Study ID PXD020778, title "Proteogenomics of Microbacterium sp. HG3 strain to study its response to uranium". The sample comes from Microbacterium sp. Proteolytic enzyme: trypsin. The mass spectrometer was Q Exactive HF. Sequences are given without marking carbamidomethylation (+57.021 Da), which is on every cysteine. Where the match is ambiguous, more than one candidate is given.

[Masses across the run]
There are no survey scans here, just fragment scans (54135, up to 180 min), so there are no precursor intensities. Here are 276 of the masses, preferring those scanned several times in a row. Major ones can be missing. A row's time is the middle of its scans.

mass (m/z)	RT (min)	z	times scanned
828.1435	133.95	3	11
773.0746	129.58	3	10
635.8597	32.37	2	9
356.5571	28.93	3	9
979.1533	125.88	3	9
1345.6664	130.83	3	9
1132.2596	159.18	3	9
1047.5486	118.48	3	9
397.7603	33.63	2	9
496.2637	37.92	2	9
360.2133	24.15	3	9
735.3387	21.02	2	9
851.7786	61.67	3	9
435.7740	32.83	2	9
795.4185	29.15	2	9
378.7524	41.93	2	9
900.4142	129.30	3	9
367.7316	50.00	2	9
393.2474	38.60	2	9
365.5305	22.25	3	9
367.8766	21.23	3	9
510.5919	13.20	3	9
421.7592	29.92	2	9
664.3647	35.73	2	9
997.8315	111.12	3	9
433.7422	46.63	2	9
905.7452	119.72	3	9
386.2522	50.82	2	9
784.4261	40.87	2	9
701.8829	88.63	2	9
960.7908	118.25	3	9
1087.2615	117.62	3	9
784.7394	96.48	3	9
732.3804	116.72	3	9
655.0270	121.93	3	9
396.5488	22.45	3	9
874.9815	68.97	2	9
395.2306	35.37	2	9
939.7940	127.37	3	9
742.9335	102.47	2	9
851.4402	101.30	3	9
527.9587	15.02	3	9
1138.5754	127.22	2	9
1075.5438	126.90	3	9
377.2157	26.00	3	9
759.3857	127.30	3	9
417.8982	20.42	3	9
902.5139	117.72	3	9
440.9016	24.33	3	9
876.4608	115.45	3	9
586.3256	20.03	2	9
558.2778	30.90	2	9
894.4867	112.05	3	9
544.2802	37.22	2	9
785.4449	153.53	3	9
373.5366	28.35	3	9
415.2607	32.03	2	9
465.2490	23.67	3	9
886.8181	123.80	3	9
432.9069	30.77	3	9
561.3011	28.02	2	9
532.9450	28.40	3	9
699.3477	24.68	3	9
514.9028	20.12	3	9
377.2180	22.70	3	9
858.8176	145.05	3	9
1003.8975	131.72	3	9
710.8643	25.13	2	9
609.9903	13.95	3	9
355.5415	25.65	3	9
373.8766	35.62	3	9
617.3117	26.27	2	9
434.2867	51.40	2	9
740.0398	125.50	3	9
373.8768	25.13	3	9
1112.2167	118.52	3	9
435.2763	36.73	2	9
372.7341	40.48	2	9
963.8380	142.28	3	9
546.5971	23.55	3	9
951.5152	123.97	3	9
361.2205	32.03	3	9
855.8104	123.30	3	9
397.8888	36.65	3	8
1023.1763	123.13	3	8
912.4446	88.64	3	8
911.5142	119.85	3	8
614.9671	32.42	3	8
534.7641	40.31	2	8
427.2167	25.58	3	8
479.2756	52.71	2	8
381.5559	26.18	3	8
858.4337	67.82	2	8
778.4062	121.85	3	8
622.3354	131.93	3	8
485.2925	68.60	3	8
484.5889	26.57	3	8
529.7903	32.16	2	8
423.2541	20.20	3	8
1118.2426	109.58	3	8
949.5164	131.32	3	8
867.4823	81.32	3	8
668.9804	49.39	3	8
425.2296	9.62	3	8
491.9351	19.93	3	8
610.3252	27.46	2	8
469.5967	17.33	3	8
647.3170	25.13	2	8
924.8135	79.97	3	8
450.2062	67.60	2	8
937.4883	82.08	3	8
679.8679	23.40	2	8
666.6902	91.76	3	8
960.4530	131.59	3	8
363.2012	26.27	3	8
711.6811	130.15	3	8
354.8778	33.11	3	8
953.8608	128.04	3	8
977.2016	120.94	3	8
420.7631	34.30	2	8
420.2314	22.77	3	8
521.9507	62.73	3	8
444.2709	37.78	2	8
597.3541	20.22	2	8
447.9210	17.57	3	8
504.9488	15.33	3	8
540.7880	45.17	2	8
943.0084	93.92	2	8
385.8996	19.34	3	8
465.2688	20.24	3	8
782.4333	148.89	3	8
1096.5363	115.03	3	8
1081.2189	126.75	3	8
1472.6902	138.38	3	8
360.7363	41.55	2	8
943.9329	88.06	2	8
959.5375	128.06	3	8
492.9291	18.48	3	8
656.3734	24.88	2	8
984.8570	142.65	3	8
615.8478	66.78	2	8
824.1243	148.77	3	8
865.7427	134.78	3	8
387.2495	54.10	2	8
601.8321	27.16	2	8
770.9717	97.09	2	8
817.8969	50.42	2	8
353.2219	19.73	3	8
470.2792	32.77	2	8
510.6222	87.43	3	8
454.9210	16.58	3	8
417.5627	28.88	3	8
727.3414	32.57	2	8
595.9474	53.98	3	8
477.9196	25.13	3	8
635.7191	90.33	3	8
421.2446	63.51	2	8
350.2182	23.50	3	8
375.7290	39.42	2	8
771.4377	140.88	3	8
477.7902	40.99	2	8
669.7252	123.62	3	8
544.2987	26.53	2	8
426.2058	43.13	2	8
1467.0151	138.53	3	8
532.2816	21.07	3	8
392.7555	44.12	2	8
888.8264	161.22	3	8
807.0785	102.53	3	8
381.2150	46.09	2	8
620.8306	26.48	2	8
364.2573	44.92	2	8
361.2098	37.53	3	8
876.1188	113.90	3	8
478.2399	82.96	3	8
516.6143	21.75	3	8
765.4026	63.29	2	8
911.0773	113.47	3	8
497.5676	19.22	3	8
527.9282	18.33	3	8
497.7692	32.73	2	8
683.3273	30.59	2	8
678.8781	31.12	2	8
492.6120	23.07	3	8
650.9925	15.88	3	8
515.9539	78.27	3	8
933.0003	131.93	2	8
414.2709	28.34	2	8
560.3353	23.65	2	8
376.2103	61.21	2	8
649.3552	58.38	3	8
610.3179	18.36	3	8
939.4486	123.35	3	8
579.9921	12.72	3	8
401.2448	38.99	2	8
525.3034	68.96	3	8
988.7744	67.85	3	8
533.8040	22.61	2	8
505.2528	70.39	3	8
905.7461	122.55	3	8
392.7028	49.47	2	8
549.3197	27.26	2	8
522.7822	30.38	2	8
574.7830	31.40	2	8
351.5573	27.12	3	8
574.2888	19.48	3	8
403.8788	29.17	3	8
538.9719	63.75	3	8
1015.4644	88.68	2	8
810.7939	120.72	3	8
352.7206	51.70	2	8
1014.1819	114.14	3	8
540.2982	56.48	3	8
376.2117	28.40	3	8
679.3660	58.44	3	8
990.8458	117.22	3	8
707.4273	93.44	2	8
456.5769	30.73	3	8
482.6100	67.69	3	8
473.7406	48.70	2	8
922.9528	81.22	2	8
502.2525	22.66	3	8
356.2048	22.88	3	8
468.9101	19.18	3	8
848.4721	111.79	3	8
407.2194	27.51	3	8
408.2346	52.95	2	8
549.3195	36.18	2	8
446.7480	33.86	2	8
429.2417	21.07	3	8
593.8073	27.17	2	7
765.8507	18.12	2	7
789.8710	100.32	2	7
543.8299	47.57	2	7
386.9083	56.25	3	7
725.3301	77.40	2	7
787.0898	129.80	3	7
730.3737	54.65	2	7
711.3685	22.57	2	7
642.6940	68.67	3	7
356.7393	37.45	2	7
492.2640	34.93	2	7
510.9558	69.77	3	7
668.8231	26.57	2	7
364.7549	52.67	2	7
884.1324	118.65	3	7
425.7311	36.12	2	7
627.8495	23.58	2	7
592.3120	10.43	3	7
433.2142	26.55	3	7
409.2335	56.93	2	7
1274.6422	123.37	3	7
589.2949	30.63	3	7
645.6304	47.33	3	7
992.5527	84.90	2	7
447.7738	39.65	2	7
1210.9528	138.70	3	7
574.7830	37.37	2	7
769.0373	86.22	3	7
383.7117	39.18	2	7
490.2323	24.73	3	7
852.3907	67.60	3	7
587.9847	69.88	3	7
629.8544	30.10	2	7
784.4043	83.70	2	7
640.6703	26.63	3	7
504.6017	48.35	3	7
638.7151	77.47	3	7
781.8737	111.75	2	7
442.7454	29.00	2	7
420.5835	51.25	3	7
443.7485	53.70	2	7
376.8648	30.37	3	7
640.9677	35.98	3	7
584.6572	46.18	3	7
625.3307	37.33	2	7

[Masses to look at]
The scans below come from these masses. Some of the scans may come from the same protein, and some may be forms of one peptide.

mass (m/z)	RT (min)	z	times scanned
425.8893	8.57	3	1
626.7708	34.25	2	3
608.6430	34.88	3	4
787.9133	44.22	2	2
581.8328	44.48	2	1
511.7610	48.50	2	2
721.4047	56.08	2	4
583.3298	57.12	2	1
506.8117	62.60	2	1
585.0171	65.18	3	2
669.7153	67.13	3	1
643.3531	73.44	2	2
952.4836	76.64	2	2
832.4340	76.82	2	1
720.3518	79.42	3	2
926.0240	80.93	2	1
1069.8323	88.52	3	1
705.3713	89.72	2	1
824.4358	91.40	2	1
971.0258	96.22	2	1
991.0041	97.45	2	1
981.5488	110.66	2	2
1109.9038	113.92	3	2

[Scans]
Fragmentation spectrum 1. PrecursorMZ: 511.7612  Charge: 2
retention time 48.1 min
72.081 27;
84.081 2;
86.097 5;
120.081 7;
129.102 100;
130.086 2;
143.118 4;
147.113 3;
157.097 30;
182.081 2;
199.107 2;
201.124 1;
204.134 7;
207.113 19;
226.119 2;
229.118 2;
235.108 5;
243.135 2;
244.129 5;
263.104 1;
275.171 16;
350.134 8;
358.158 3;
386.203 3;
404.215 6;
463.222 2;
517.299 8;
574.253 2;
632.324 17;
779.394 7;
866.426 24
Candidate peptides:
- GVSFDLEAGK, 99%
Source protein: Oligopeptide ABC transporter ATP-binding protein OppF (oppD, A0A4Y4B348, Microbacterium maritypicum)
Ions assigned: 72.081 = immonium V, 84.081 = immonium K-NH3, 86.097 = immonium L/I, 120.081 = immonium F, 129.102 = a(2), 130.086 = y(1)-NH3, 147.113 = y(1), 157.097 = b(2), 201.124 = internal DL-CO, 204.134 = y(2), 207.113 = internal SF-CO, 226.119 = b(3)-H2O, 229.118 = internal DL, 235.108 = internal SF, 243.135 = internal LE, 244.129 = b(3), 263.104 = internal FD, 275.171 = y(3), 350.134 = internal SFD, 358.158 = internal DLE, 386.203 = y(4)-H2O, 404.215 = y(4), 463.222 = internal SFDL, 517.299 = y(5), 632.324 = y(6), 779.394 = y(7), 866.426 = y(8)

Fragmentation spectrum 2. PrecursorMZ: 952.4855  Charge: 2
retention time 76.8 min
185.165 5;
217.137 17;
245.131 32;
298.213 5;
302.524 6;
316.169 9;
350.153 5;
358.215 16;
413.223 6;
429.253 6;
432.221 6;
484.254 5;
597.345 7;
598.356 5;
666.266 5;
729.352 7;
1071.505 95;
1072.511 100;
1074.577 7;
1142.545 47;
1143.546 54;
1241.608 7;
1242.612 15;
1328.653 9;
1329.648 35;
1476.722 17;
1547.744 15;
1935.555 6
Candidate peptides:
- MLIAFSVAPSGTPAEGAER, 99%
Ions assigned: 217.137 = a(2), 245.131 = b(2), 298.213 = internal LIA, 358.215 = b(3), 429.253 = b(4), 432.221 = y(4), 729.352 = y(7), 1071.505 = y(11), 1072.511 = y(11)+i, 1142.545 = y(12), 1143.546 = y(12)+i, 1241.608 = y(13), 1328.653 = y(14)

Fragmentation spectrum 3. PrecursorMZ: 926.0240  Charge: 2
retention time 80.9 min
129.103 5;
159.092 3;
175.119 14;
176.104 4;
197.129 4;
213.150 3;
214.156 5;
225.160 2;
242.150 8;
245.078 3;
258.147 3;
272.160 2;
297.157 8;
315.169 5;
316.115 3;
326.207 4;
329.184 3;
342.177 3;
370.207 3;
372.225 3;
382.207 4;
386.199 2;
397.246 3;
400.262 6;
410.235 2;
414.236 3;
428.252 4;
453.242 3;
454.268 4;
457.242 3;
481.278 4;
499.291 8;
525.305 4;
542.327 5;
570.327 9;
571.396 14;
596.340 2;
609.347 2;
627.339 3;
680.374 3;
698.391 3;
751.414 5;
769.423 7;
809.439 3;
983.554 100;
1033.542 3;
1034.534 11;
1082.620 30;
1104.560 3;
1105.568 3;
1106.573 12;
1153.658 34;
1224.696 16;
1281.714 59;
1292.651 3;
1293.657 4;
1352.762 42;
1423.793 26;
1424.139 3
Candidate peptides:
- GVTGLAAGAAVPAEDIALVR, 75%
- GVTGLAAGAAVPAEDLALVR, 25%
The sequence fits with Ile and with Leu.
Source protein: Pyrroline-5-carboxylate reductase (proC, A0AAD3X123, Microbacterium maritypicum)
Ions assigned (best match): 129.103 = a(2), 175.119 = y(1), 197.129 = internal VP, 242.150 = internal GLA, 245.078 = internal ED, 258.147 = b(3), 272.160 = internal TGL, 297.157 = b(4)-H2O, 315.169 = b(4), 316.115 = internal AED, 410.235 = b(5)-H2O, 428.252 = b(5), 481.278 = b(6)-H2O, 499.291 = b(6), 542.327 = a(7), 570.327 = b(7), 571.396 = y(5), 609.347 = b(8)-H2O, 627.339 = b(8), 680.374 = b(9)-H2O, 698.391 = b(9), 751.414 = b(10)-H2O, 769.423 = b(10), 983.554 = y(9), 1082.620 = y(10), 1153.658 = y(11), 1224.696 = y(12), 1281.714 = y(13), 1352.762 = y(14), 1423.793 = y(15)

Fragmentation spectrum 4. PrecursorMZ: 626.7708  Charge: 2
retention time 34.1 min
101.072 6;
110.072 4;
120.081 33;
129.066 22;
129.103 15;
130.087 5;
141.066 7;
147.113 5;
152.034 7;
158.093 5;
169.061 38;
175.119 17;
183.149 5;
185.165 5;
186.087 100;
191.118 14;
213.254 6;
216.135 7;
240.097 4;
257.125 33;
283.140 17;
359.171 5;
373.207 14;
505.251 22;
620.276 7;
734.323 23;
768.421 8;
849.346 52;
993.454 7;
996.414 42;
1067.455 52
Candidate peptides:
- GQAFDNDSGWR, 99%
Source protein: Exodeoxyribonuclease III (F6W70_15105, A0AAD3ZYR8, Microbacterium maritypicum)
Ions assigned: 101.072 = immonium Q, 120.081 = immonium F, 158.093 = a(2), 169.061 = b(2)-NH3, 175.119 = y(1), 186.087 = b(2), 240.097 = b(3)-NH3, 257.125 = b(3), 505.251 = y(4), 620.276 = y(5), 734.323 = y(6), 849.346 = y(7), 996.414 = y(8), 1067.455 = y(9)

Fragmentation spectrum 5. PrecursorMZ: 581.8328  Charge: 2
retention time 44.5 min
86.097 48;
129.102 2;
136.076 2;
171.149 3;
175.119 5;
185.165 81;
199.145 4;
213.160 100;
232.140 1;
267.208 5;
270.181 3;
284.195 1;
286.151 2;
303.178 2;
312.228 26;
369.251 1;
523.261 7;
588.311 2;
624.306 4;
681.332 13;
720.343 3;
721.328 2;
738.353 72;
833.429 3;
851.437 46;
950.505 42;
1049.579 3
Candidate peptides:
- IVVLGGTGYAGR, 99%
Ions assigned: 86.097 = immonium L/I, 136.076 = immonium Y, 171.149 = internal VV-CO, 175.119 = y(1), 185.165 = a(2), 199.145 = internal VV, 213.160 = b(2), 232.140 = y(2), 270.181 = internal VLG, 286.151 = y(3)-NH3, 303.178 = y(3), 312.228 = b(3), 369.251 = internal VVLG, 523.261 = y(5), 624.306 = y(6), 681.332 = y(7), 720.343 = y(8)-H2O, 721.328 = y(8)-NH3, 738.353 = y(8), 833.429 = y(9)-H2O, 851.437 = y(9), 950.505 = y(10), 1049.579 = y(11)

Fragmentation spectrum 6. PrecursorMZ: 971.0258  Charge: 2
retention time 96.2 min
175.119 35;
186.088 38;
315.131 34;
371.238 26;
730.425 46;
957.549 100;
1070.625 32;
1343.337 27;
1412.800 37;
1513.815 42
Candidate peptides:
- ANEITDGGLLGGLPVYPVR, 99%
Source protein: Oligopeptide ABC transporter ATP-binding protein OppF (oppD, A0A4Y4B348, Microbacterium maritypicum)
Ions assigned: 175.119 = y(1), 186.088 = b(2), 315.131 = b(3), 371.238 = y(3), 730.425 = y(6), 957.549 = y(9), 1070.625 = y(10), 1412.800 = y(14), 1513.815 = y(15)

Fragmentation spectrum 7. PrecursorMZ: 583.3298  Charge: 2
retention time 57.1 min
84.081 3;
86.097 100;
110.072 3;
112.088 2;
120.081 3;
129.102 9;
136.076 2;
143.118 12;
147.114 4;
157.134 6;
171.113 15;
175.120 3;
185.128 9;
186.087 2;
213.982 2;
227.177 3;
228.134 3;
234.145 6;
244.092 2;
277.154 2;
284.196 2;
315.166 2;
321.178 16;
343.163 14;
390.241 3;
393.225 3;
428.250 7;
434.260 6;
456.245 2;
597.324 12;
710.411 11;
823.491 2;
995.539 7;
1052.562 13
Candidate peptides:
- LGGDIIYISSK, 99%
Ions assigned: 84.081 = immonium K-NH3, 86.097 = immonium L/I, 129.102 = y(1)-H2O, 136.076 = immonium Y, 143.118 = a(2), 147.114 = y(1), 171.113 = b(2), 227.177 = internal II, 228.134 = b(3), 234.145 = y(2), 277.154 = internal IY, 315.166 = a(4), 321.178 = y(3), 343.163 = b(4), 390.241 = internal IIY, 428.250 = a(5), 434.260 = y(4), 456.245 = b(5), 597.324 = y(5), 710.411 = y(6), 823.491 = y(7), 995.539 = y(9), 1052.562 = y(10)

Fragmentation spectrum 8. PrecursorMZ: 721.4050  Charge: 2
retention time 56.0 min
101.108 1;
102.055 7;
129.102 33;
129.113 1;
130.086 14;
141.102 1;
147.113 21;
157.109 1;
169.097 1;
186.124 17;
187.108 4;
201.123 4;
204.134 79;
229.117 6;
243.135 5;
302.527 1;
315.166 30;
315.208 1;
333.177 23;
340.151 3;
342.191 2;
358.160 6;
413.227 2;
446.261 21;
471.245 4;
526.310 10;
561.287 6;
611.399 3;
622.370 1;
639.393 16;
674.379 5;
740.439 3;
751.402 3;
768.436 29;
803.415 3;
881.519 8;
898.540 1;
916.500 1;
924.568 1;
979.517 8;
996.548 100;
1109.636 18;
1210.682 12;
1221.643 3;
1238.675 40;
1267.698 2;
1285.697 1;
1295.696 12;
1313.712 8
Candidate peptides:
- RANALLELDIEGK, 99%
Source protein: Large ribosomal subunit protein bL25 (rplY, A0A4Y4B805, Microbacterium maritypicum)
Ions assigned: 101.108 = immonium K, 102.055 = immonium E, 129.102 = y(1)-H2O, 129.113 = a(1), 130.086 = y(1)-NH3, 147.113 = y(1), 186.124 = y(2)-H2O, 187.108 = y(2)-NH3, 201.123 = internal LD-CO, 204.134 = y(2), 229.117 = internal LD, 243.135 = internal LE, 315.166 = y(3)-H2O, 333.177 = y(3), 340.151 = internal ELD-H2O, 342.191 = b(3), 358.160 = internal ELD, 413.227 = b(4), 446.261 = y(4), 471.245 = internal LELD, 526.310 = b(5), 561.287 = y(5), 611.399 = a(6), 622.370 = b(6)-NH3, 639.393 = b(6), 674.379 = y(6), 740.439 = a(7), 768.436 = b(7), 803.415 = y(7), 881.519 = b(8), 916.500 = y(8), 979.517 = b(9)-NH3, 996.548 = b(9), 1109.636 = b(10), 1210.682 = a(11), 1221.643 = b(11)-NH3, 1238.675 = b(11), 1267.698 = y(12)-H2O, 1285.697 = y(12), 1295.696 = b(12)

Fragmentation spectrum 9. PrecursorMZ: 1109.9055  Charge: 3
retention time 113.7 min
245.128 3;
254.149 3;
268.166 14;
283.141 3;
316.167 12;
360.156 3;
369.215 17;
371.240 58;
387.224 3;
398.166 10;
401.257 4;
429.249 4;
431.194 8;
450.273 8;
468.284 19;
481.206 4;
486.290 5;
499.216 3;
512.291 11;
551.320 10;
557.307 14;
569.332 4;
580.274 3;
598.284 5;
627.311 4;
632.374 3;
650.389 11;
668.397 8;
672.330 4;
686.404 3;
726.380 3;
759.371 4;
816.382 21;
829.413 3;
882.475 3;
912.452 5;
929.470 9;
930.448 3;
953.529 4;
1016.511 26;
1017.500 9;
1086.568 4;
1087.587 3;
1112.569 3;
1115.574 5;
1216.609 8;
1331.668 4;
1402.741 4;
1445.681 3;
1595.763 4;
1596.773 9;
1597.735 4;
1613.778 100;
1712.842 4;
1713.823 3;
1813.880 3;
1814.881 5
Candidate peptides:
- ATLTVTVEGVDPFAITVPANDTVSLGSDADPVR, 99%
Ions assigned: 245.128 = internal PF, 268.166 = b(3)-H2O, 283.141 = internal PAN, 316.167 = internal PFA, 360.156 = internal DPF, 369.215 = b(4)-H2O, 371.240 = y(3), 387.224 = b(4), 398.166 = internal PAND, 429.249 = internal PFAI, 431.194 = internal DPFA, 468.284 = b(5)-H2O, 486.290 = b(5), 499.216 = internal PANDT, 557.307 = y(5), 569.332 = b(6)-H2O, 598.284 = internal PANDTV, 668.397 = b(7)-H2O, 672.330 = y(6), 686.404 = b(7), 759.371 = y(7), 816.382 = y(8), 912.452 = y(9)-NH3, 929.470 = y(9), 953.529 = b(10)-H2O, 1016.511 = y(10), 1086.568 = b(11), 1112.569 = y(22)-H2O^2, 1115.574 = y(11), 1216.609 = y(12), 1331.668 = y(13), 1445.681 = y(14), 1595.763 = y(16)-H2O, 1596.773 = y(16)-NH3, 1613.778 = y(16), 1712.842 = y(17), 1813.880 = y(18), 1814.881 = y(18)+i

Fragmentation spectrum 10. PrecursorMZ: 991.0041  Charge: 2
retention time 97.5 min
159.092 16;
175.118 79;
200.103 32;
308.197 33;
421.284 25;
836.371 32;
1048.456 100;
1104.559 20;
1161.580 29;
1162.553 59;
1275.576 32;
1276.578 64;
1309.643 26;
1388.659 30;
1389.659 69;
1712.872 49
Candidate peptides:
- GNPPLLIDLPDACPFADR, 85%
Source protein: Oligopeptide ABC transporter ATP-binding protein OppF (oppD, A0A4Y4B348, Microbacterium maritypicum)
Ions assigned: 175.118 = y(1), 308.197 = internal PPL, 421.284 = internal PPLL, 836.371 = y(7), 1048.456 = y(9), 1276.578 = y(11), 1389.659 = y(12), 1712.872 = y(15)

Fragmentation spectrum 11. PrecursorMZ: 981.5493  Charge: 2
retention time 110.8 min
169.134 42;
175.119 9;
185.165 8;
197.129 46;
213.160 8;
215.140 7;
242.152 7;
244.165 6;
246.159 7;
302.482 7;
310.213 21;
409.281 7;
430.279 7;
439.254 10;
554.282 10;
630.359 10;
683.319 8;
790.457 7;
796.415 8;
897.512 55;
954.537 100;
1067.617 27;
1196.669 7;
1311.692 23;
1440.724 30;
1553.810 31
Candidate peptides:
- VLPVLEDELGPGIAEALAR, 99%
Ions assigned: 169.134 = internal PV-CO, 175.119 = y(1), 185.165 = a(2), 197.129 = internal PV, 213.160 = b(2), 242.152 = internal GIA, 246.159 = y(2), 310.213 = b(3), 409.281 = b(4), 430.279 = y(4), 439.254 = internal PVLE, 554.282 = internal PVLED, 630.359 = y(6), 897.512 = y(9), 954.537 = y(10), 1067.617 = y(11), 1196.669 = y(12), 1311.692 = y(13), 1440.724 = y(14), 1553.810 = y(15)

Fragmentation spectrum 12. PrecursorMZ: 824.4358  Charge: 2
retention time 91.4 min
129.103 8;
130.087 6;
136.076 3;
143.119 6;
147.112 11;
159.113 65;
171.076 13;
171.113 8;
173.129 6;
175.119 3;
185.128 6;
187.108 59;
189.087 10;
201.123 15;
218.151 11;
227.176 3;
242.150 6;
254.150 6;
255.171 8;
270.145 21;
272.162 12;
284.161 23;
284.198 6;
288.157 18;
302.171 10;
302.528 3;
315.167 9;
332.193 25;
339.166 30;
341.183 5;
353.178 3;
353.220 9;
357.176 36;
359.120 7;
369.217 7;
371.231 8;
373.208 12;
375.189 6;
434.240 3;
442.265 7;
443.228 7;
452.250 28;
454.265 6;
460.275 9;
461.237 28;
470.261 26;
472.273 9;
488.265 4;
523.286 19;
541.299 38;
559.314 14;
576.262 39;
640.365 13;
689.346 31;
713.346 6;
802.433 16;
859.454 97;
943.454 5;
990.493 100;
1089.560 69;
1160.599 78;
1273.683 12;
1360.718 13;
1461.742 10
Candidate peptides:
- SVTSLAVMGLLDENAK, 99%
Source protein: Oligopeptide ABC transporter ATP-binding protein OppF (oppD, A0A4Y4B348, Microbacterium maritypicum)
Ions assigned: 129.103 = y(1)-H2O, 130.087 = y(1)-NH3, 143.119 = internal AV-CO, 147.112 = y(1), 159.113 = a(2), 171.076 = internal TS-H2O, 171.113 = internal AV, 185.128 = internal LA, 187.108 = b(2), 189.087 = internal TS, 201.123 = y(2)-NH3, 218.151 = y(2), 227.176 = internal LL, 254.150 = internal SLA-H2O, 270.145 = b(3)-H2O, 272.162 = internal SLA, 284.161 = internal TSL-H2O, 284.198 = internal LAV, 288.157 = b(3), 302.171 = internal TSL, 315.167 = y(3)-NH3, 332.193 = y(3), 357.176 = b(4)-H2O, 359.120 = internal DEN, 371.231 = internal SLAV, 373.208 = internal TSLA, 375.189 = b(4), 443.228 = y(4)-H2O, 461.237 = y(4), 470.261 = b(5)-H2O, 541.299 = b(6)-H2O, 559.314 = b(6), 576.262 = y(5), 640.365 = b(7)-H2O, 689.346 = y(6), 802.433 = y(7), 859.454 = y(8), 990.493 = y(9), 1089.560 = y(10), 1160.599 = y(11), 1273.683 = y(12), 1360.718 = y(13)

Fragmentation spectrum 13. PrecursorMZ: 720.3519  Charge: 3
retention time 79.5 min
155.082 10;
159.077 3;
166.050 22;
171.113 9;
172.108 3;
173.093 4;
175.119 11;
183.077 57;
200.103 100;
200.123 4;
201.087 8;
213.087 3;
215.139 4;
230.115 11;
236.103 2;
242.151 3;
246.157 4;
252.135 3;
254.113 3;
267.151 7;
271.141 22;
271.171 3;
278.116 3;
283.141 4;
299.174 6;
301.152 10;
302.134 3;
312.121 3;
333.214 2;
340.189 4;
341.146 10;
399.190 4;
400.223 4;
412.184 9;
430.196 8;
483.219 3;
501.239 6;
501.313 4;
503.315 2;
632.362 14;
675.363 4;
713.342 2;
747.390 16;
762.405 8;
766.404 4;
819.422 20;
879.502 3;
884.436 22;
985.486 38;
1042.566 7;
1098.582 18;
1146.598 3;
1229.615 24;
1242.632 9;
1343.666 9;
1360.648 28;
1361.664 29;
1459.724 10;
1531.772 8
Candidate peptides:
- AQAETGAAVMMITHDMGVVAR, 99%
Source protein: Oligopeptide ABC transporter ATP-binding protein OppF (oppD, A0A4Y4B348, Microbacterium maritypicum)
Ions assigned: 159.077 = internal TG, 171.113 = internal AV, 172.108 = a(2), 173.093 = internal AE-CO, 175.119 = y(1), 183.077 = b(2)-NH3, 200.103 = b(2), 201.087 = internal AE, 215.139 = internal IT, 230.115 = internal TGA, 242.151 = internal AAV, 246.157 = y(2), 254.113 = b(3)-NH3, 271.141 = b(3), 299.174 = internal GAAV, 301.152 = internal TGAA, 302.134 = internal AET, 430.196 = internal QAET, 483.219 = b(5)-H2O, 501.239 = b(5), 501.313 = y(5), 632.362 = y(6), 747.390 = y(7), 884.436 = y(8), 985.486 = y(9), 1098.582 = y(10), 1229.615 = y(11), 1360.648 = y(12), 1459.724 = y(13)

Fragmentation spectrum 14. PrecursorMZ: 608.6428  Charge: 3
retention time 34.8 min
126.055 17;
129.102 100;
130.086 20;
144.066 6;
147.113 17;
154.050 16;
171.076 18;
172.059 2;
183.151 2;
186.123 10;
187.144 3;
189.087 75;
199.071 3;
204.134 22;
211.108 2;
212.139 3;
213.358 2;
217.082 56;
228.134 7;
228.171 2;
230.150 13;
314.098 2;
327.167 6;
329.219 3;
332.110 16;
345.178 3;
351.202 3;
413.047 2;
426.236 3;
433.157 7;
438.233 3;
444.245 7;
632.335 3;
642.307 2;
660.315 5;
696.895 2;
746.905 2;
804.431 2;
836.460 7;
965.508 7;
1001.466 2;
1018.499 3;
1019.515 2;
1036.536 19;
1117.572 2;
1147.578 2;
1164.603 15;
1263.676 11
Candidate peptides:
- SEDTKVQAELRESFGK, 99%
Source protein: Large ribosomal subunit protein bL25 (rplY, A0A4Y4B805, Microbacterium maritypicum)
Ions assigned: 129.102 = y(1)-H2O, 130.086 = y(1)-NH3, 147.113 = y(1), 186.123 = y(2)-H2O, 189.087 = a(2), 199.071 = b(2)-H2O, 204.134 = y(2), 211.108 = y(4)-NH3^2, 212.139 = internal TK-H2O, 217.082 = b(2), 228.134 = internal VQ, 228.171 = internal KV, 230.150 = internal TK, 314.098 = b(3)-H2O, 327.167 = internal DTK-H2O, 329.219 = internal TKV, 332.110 = b(3), 345.178 = internal DTK, 351.202 = y(3), 433.157 = b(4), 438.233 = y(4), 444.245 = internal DTKV, 632.335 = y(11)^2, 642.307 = b(6)-H2O, 660.315 = b(6), 746.905 = y(13)^2, 804.431 = y(14)^2, 836.460 = y(7), 965.508 = y(8), 1019.515 = y(9)-NH3, 1036.536 = y(9), 1147.578 = y(10)-NH3, 1164.603 = y(10), 1263.676 = y(11)

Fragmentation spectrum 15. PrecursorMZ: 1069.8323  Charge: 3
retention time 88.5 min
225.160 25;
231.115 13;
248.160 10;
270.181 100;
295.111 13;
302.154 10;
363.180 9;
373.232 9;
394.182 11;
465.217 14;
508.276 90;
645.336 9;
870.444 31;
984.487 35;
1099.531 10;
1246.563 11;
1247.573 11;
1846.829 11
Candidate peptides:
- VAVMYLGDFVEHGDVDDVFDNPQHPYTK, 90%
Source protein: Oligopeptide ABC transporter ATP-binding protein OppF (oppD, A0A4Y4B348, Microbacterium maritypicum)
Ions assigned: 231.115 = internal VM, 248.160 = y(2), 270.181 = b(3), 295.111 = internal MY, 302.154 = internal AVM, 363.180 = internal PQH, 394.182 = internal VMY, 465.217 = internal AVMY, 508.276 = y(4), 645.336 = y(5), 870.444 = y(7), 984.487 = y(8), 1099.531 = y(9), 1846.829 = y(16)

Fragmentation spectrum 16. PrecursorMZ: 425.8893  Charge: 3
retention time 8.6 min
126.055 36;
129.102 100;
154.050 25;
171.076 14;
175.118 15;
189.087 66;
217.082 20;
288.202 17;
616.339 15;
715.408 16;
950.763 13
Relative to scan 14, the neutral mass is about 548.26 Da lighter. The peaks in common include scan 14's b(2). Shifted by that mass: that scan's y(7) to 288.202 (y(2) here), y(10) to 616.339 (y(5) here), y(11) to 715.408 (y(6) here).
Candidate peptides:
- SEDTKVQAELR, 99%
Source protein: Large ribosomal subunit protein bL25 (rplY, A0A4Y4B805, Microbacterium maritypicum)
Ions assigned: 175.118 = y(1), 189.087 = a(2), 217.082 = b(2), 288.202 = y(2), 616.339 = y(5), 715.408 = y(6)

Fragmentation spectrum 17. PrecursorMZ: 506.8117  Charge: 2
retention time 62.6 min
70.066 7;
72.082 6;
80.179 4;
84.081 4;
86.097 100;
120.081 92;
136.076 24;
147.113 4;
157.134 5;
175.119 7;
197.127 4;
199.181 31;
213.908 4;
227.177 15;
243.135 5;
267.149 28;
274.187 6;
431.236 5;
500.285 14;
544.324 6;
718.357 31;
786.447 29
Candidate peptides:
- ILELLQGAR, 98%
Ions assigned: 86.097 = immonium L/I, 175.119 = y(1), 199.181 = a(2), 227.177 = b(2), 243.135 = internal LE, 431.236 = y(4), 544.324 = y(5), 786.447 = y(7)

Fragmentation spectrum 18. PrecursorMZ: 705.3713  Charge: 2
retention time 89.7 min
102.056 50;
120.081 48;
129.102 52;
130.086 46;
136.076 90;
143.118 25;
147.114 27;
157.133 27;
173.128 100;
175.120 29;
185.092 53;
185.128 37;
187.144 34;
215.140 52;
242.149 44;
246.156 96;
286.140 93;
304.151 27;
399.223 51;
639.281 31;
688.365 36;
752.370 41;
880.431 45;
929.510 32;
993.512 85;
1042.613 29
Candidate peptides:
- TTTLLQIM[Oxidation]DMVK, 55%
- TTTLLQIMDM[Oxidation]VK, 45%
These differ only in where the modification sits.
Source protein: Oligopeptide ABC transporter ATP-binding protein OppF (oppD, A0A4Y4B348, Microbacterium maritypicum)
Ions assigned (best match): 129.102 = y(1)-H2O, 130.086 = y(1)-NH3, 147.114 = y(1), 185.092 = b(2)-H2O, 286.140 = b(3)-H2O, 304.151 = b(3), 399.223 = b(4)-H2O, 639.281 = y(5), 752.370 = y(6), 880.431 = y(7), 929.510 = y(8)-CH4SO, 993.512 = y(8)

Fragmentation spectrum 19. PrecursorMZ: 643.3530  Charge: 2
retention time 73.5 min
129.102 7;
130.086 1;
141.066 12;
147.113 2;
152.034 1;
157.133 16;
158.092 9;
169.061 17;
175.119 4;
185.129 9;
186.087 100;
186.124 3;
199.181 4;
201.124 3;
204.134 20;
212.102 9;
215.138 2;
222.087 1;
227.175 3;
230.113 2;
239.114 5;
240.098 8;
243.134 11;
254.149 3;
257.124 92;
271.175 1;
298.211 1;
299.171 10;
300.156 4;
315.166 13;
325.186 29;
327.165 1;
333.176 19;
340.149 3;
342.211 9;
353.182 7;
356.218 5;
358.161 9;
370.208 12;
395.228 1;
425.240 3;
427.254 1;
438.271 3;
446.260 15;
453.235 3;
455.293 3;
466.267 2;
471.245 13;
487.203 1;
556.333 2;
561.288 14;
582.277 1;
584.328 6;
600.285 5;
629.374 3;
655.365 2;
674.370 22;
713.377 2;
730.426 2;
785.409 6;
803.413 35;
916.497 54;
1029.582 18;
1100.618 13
Compared with scan 8, the neutral mass is about 156.10 Da lighter. Shared peaks include scan 8's y(1), y(2), y(3), y(4), y(5), y(6), y(7) and y(8). Shifted by that mass: scan 8's b(3) to 186.087 (b(2) here), b(4) to 257.124 (b(3) here), b(5) to 370.208 (b(4) here).
Candidate peptides:
- ANALLELDIEGK, 99%
Source protein: Large ribosomal subunit protein bL25 (rplY, A0A4Y4B805, Microbacterium maritypicum)
Ions assigned: 129.102 = y(1)-H2O, 130.086 = y(1)-NH3, 147.113 = y(1), 157.133 = internal AL-CO, 158.092 = a(2), 169.061 = b(2)-NH3, 185.129 = internal AL, 186.087 = b(2), 186.124 = y(2)-H2O, 199.181 = internal LL-CO, 204.134 = y(2), 215.138 = internal LE-CO, 227.175 = internal LL, 239.114 = b(3)-H2O, 240.098 = b(3)-NH3, 243.134 = internal LE, 257.124 = b(3), 298.211 = internal ALL, 299.171 = internal NAL, 300.156 = internal IEG, 315.166 = y(3)-H2O, 333.176 = y(3), 340.149 = internal ELD-H2O, 342.211 = a(4), 353.182 = b(4)-NH3, 356.218 = internal LLE, 358.161 = internal ELD, 370.208 = b(4), 427.254 = internal ALLE, 446.260 = y(4), 466.267 = b(5)-NH3, 471.245 = internal LELD, 561.288 = y(5), 674.370 = y(6), 785.409 = y(7)-H2O, 803.413 = y(7), 916.497 = y(8), 1029.582 = y(9), 1100.618 = y(10)

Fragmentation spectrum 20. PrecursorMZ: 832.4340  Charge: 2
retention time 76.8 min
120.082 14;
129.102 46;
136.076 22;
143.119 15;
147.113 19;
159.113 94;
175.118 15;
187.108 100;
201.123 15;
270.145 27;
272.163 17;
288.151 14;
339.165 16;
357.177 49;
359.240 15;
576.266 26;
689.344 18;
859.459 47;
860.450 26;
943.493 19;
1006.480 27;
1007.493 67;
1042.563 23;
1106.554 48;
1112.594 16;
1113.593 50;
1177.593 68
Against scan 12, the neutral mass is about 16.00 Da heavier. Recurring here: that scan's b(2), b(3), y(1), y(5), y(6) and y(8). Moved by the same mass: that scan's y(9) to 1006.480.
Candidate peptides:
- SVTSLAVM[Oxidation]GLLDENAK, 90%
Source protein: Oligopeptide ABC transporter ATP-binding protein OppF (oppD, A0A4Y4B348, Microbacterium maritypicum)
Ions assigned: 129.102 = y(1)-H2O, 147.113 = y(1), 159.113 = a(2), 187.108 = b(2), 201.123 = y(2)-NH3, 270.145 = b(3)-H2O, 272.163 = internal SLA, 288.151 = b(3), 357.177 = b(4)-H2O, 576.266 = y(5), 689.344 = y(6), 859.459 = y(8), 1006.480 = y(9), 1112.594 = y(11)-CH4SO

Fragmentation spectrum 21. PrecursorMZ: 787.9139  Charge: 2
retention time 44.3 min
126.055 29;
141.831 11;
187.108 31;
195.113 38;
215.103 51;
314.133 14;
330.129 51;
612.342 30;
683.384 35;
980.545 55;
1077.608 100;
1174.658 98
Candidate peptides:
- DVDAPPPSIAPTPAAR, 90%
Ions assigned: 187.108 = a(2), 195.113 = internal PP, 215.103 = b(2), 330.129 = b(3), 612.342 = y(6), 683.384 = y(7), 980.545 = y(10), 1077.608 = y(11), 1174.658 = y(12)

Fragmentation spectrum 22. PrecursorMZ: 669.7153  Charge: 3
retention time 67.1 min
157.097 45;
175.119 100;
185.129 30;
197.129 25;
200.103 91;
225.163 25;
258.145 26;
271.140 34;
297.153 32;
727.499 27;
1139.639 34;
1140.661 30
Candidate peptides:
- GVTGLAAGAAVPAEDIALVRR, 65%
- GVTGLAAGAAVPAEDLALVRR, 20%
The sequence fits with Ile and with Leu.
Source protein: Pyrroline-5-carboxylate reductase (proC, A0AAD3X123, Microbacterium maritypicum)
Ions assigned (best match): 157.097 = b(2), 175.119 = y(1), 185.129 = internal LA, 197.129 = internal VP, 200.103 = internal AAG, 258.145 = b(3), 271.140 = internal AAGA, 297.153 = b(4)-H2O, 727.499 = y(6), 1139.639 = y(10)

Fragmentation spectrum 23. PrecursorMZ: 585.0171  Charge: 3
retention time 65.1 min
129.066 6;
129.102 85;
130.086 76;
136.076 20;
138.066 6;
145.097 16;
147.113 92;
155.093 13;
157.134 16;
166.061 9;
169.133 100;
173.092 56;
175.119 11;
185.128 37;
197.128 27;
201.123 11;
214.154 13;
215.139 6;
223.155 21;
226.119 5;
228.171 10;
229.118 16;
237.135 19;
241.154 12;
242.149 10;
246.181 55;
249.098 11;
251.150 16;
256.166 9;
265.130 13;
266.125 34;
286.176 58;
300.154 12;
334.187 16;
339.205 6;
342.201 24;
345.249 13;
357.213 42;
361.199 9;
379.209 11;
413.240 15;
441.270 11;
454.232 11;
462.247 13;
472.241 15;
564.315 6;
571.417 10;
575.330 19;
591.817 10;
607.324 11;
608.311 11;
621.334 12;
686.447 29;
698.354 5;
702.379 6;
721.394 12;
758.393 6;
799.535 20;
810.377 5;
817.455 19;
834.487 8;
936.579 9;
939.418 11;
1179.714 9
Candidate peptides:
- PVHQIIEHIDLLVVK, 99%
Source protein: Large ribosomal subunit protein bL25 (rplY, A0A4Y4B805, Microbacterium maritypicum)
Ions assigned: 129.102 = y(1)-H2O, 130.086 = y(1)-NH3, 147.113 = y(1), 169.133 = a(2), 197.128 = b(2), 228.171 = y(2)-H2O, 246.181 = y(2), 334.187 = b(3), 342.201 = internal IDL, 345.249 = y(3), 379.209 = internal HQI, 441.270 = internal DLLV, 462.247 = b(4), 571.417 = y(5), 575.330 = b(5), 591.817 = b(10)^2, 686.447 = y(6), 799.535 = y(7), 817.455 = b(7), 936.579 = y(8)

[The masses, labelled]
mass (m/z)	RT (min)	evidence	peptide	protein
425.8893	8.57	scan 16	SEDTKVQAELR	rplY
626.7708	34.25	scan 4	GQAFDNDSGWR	Exodeoxyribonuclease III (A0AAD3ZYR8)
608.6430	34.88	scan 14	SEDTKVQAELRESFGK	rplY
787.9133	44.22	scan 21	DVDAPPPSIAPTPAAR	-
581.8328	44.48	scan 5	IVVLGGTGYAGR	-
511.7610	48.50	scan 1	GVSFDLEAGK	oppD
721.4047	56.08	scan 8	RANALLELDIEGK	rplY
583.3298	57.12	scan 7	LGGDIIYISSK	-
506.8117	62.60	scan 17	ILELLQGAR	-
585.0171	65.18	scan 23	PVHQIIEHIDLLVVK	rplY
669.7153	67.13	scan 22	GVTGLAAGAAVPAEDIALVRR (I or L uncertain)	proC
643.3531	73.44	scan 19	ANALLELDIEGK	rplY
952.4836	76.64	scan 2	MLIAFSVAPSGTPAEGAER	-
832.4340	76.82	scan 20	SVTSLAVM[Oxidation]GLLDENAK	oppD
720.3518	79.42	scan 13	AQAETGAAVMMITHDMGVVAR	oppD
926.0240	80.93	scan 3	GVTGLAAGAAVPAEDIALVR (I or L uncertain)	proC
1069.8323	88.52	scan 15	VAVMYLGDFVEHGDVDDVFDNPQHPYTK	oppD
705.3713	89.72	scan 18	TTTLLQIM[Oxidation]DMVK (site uncertain)	oppD
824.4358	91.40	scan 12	SVTSLAVMGLLDENAK	oppD
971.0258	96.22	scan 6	ANEITDGGLLGGLPVYPVR	oppD
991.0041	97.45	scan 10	GNPPLLIDLPDACPFADR	oppD
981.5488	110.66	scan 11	VLPVLEDELGPGIAEALAR	-
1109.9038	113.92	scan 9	ATLTVTVEGVDPFAITVPANDTVSLGSDADPVR	-

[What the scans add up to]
- Scans 1, 6, 10, 12, 13, 15, 18 and 20: 7 peptides of Oligopeptide ABC transporter ATP-binding protein OppF (oppD, A0A4Y4B348, Microbacterium maritypicum). These scans cover residues 26-35, 48-63, 199-219, 273-290, 323-341, 411-422 and 581-608 of its 642 residues.
- Scans 3 and 22: 2 peptides of Pyrroline-5-carboxylate reductase (proC, A0AAD3X123, Microbacterium maritypicum). These scans cover residues 138-158 of its 279 residues.
- Scans 8, 14, 16, 19 and 23: 5 peptides of Large ribosomal subunit protein bL25 (rplY, A0A4Y4B805, Microbacterium maritypicum). These scans cover residues 2-17, 56-68 and 81-95 of its 203 residues.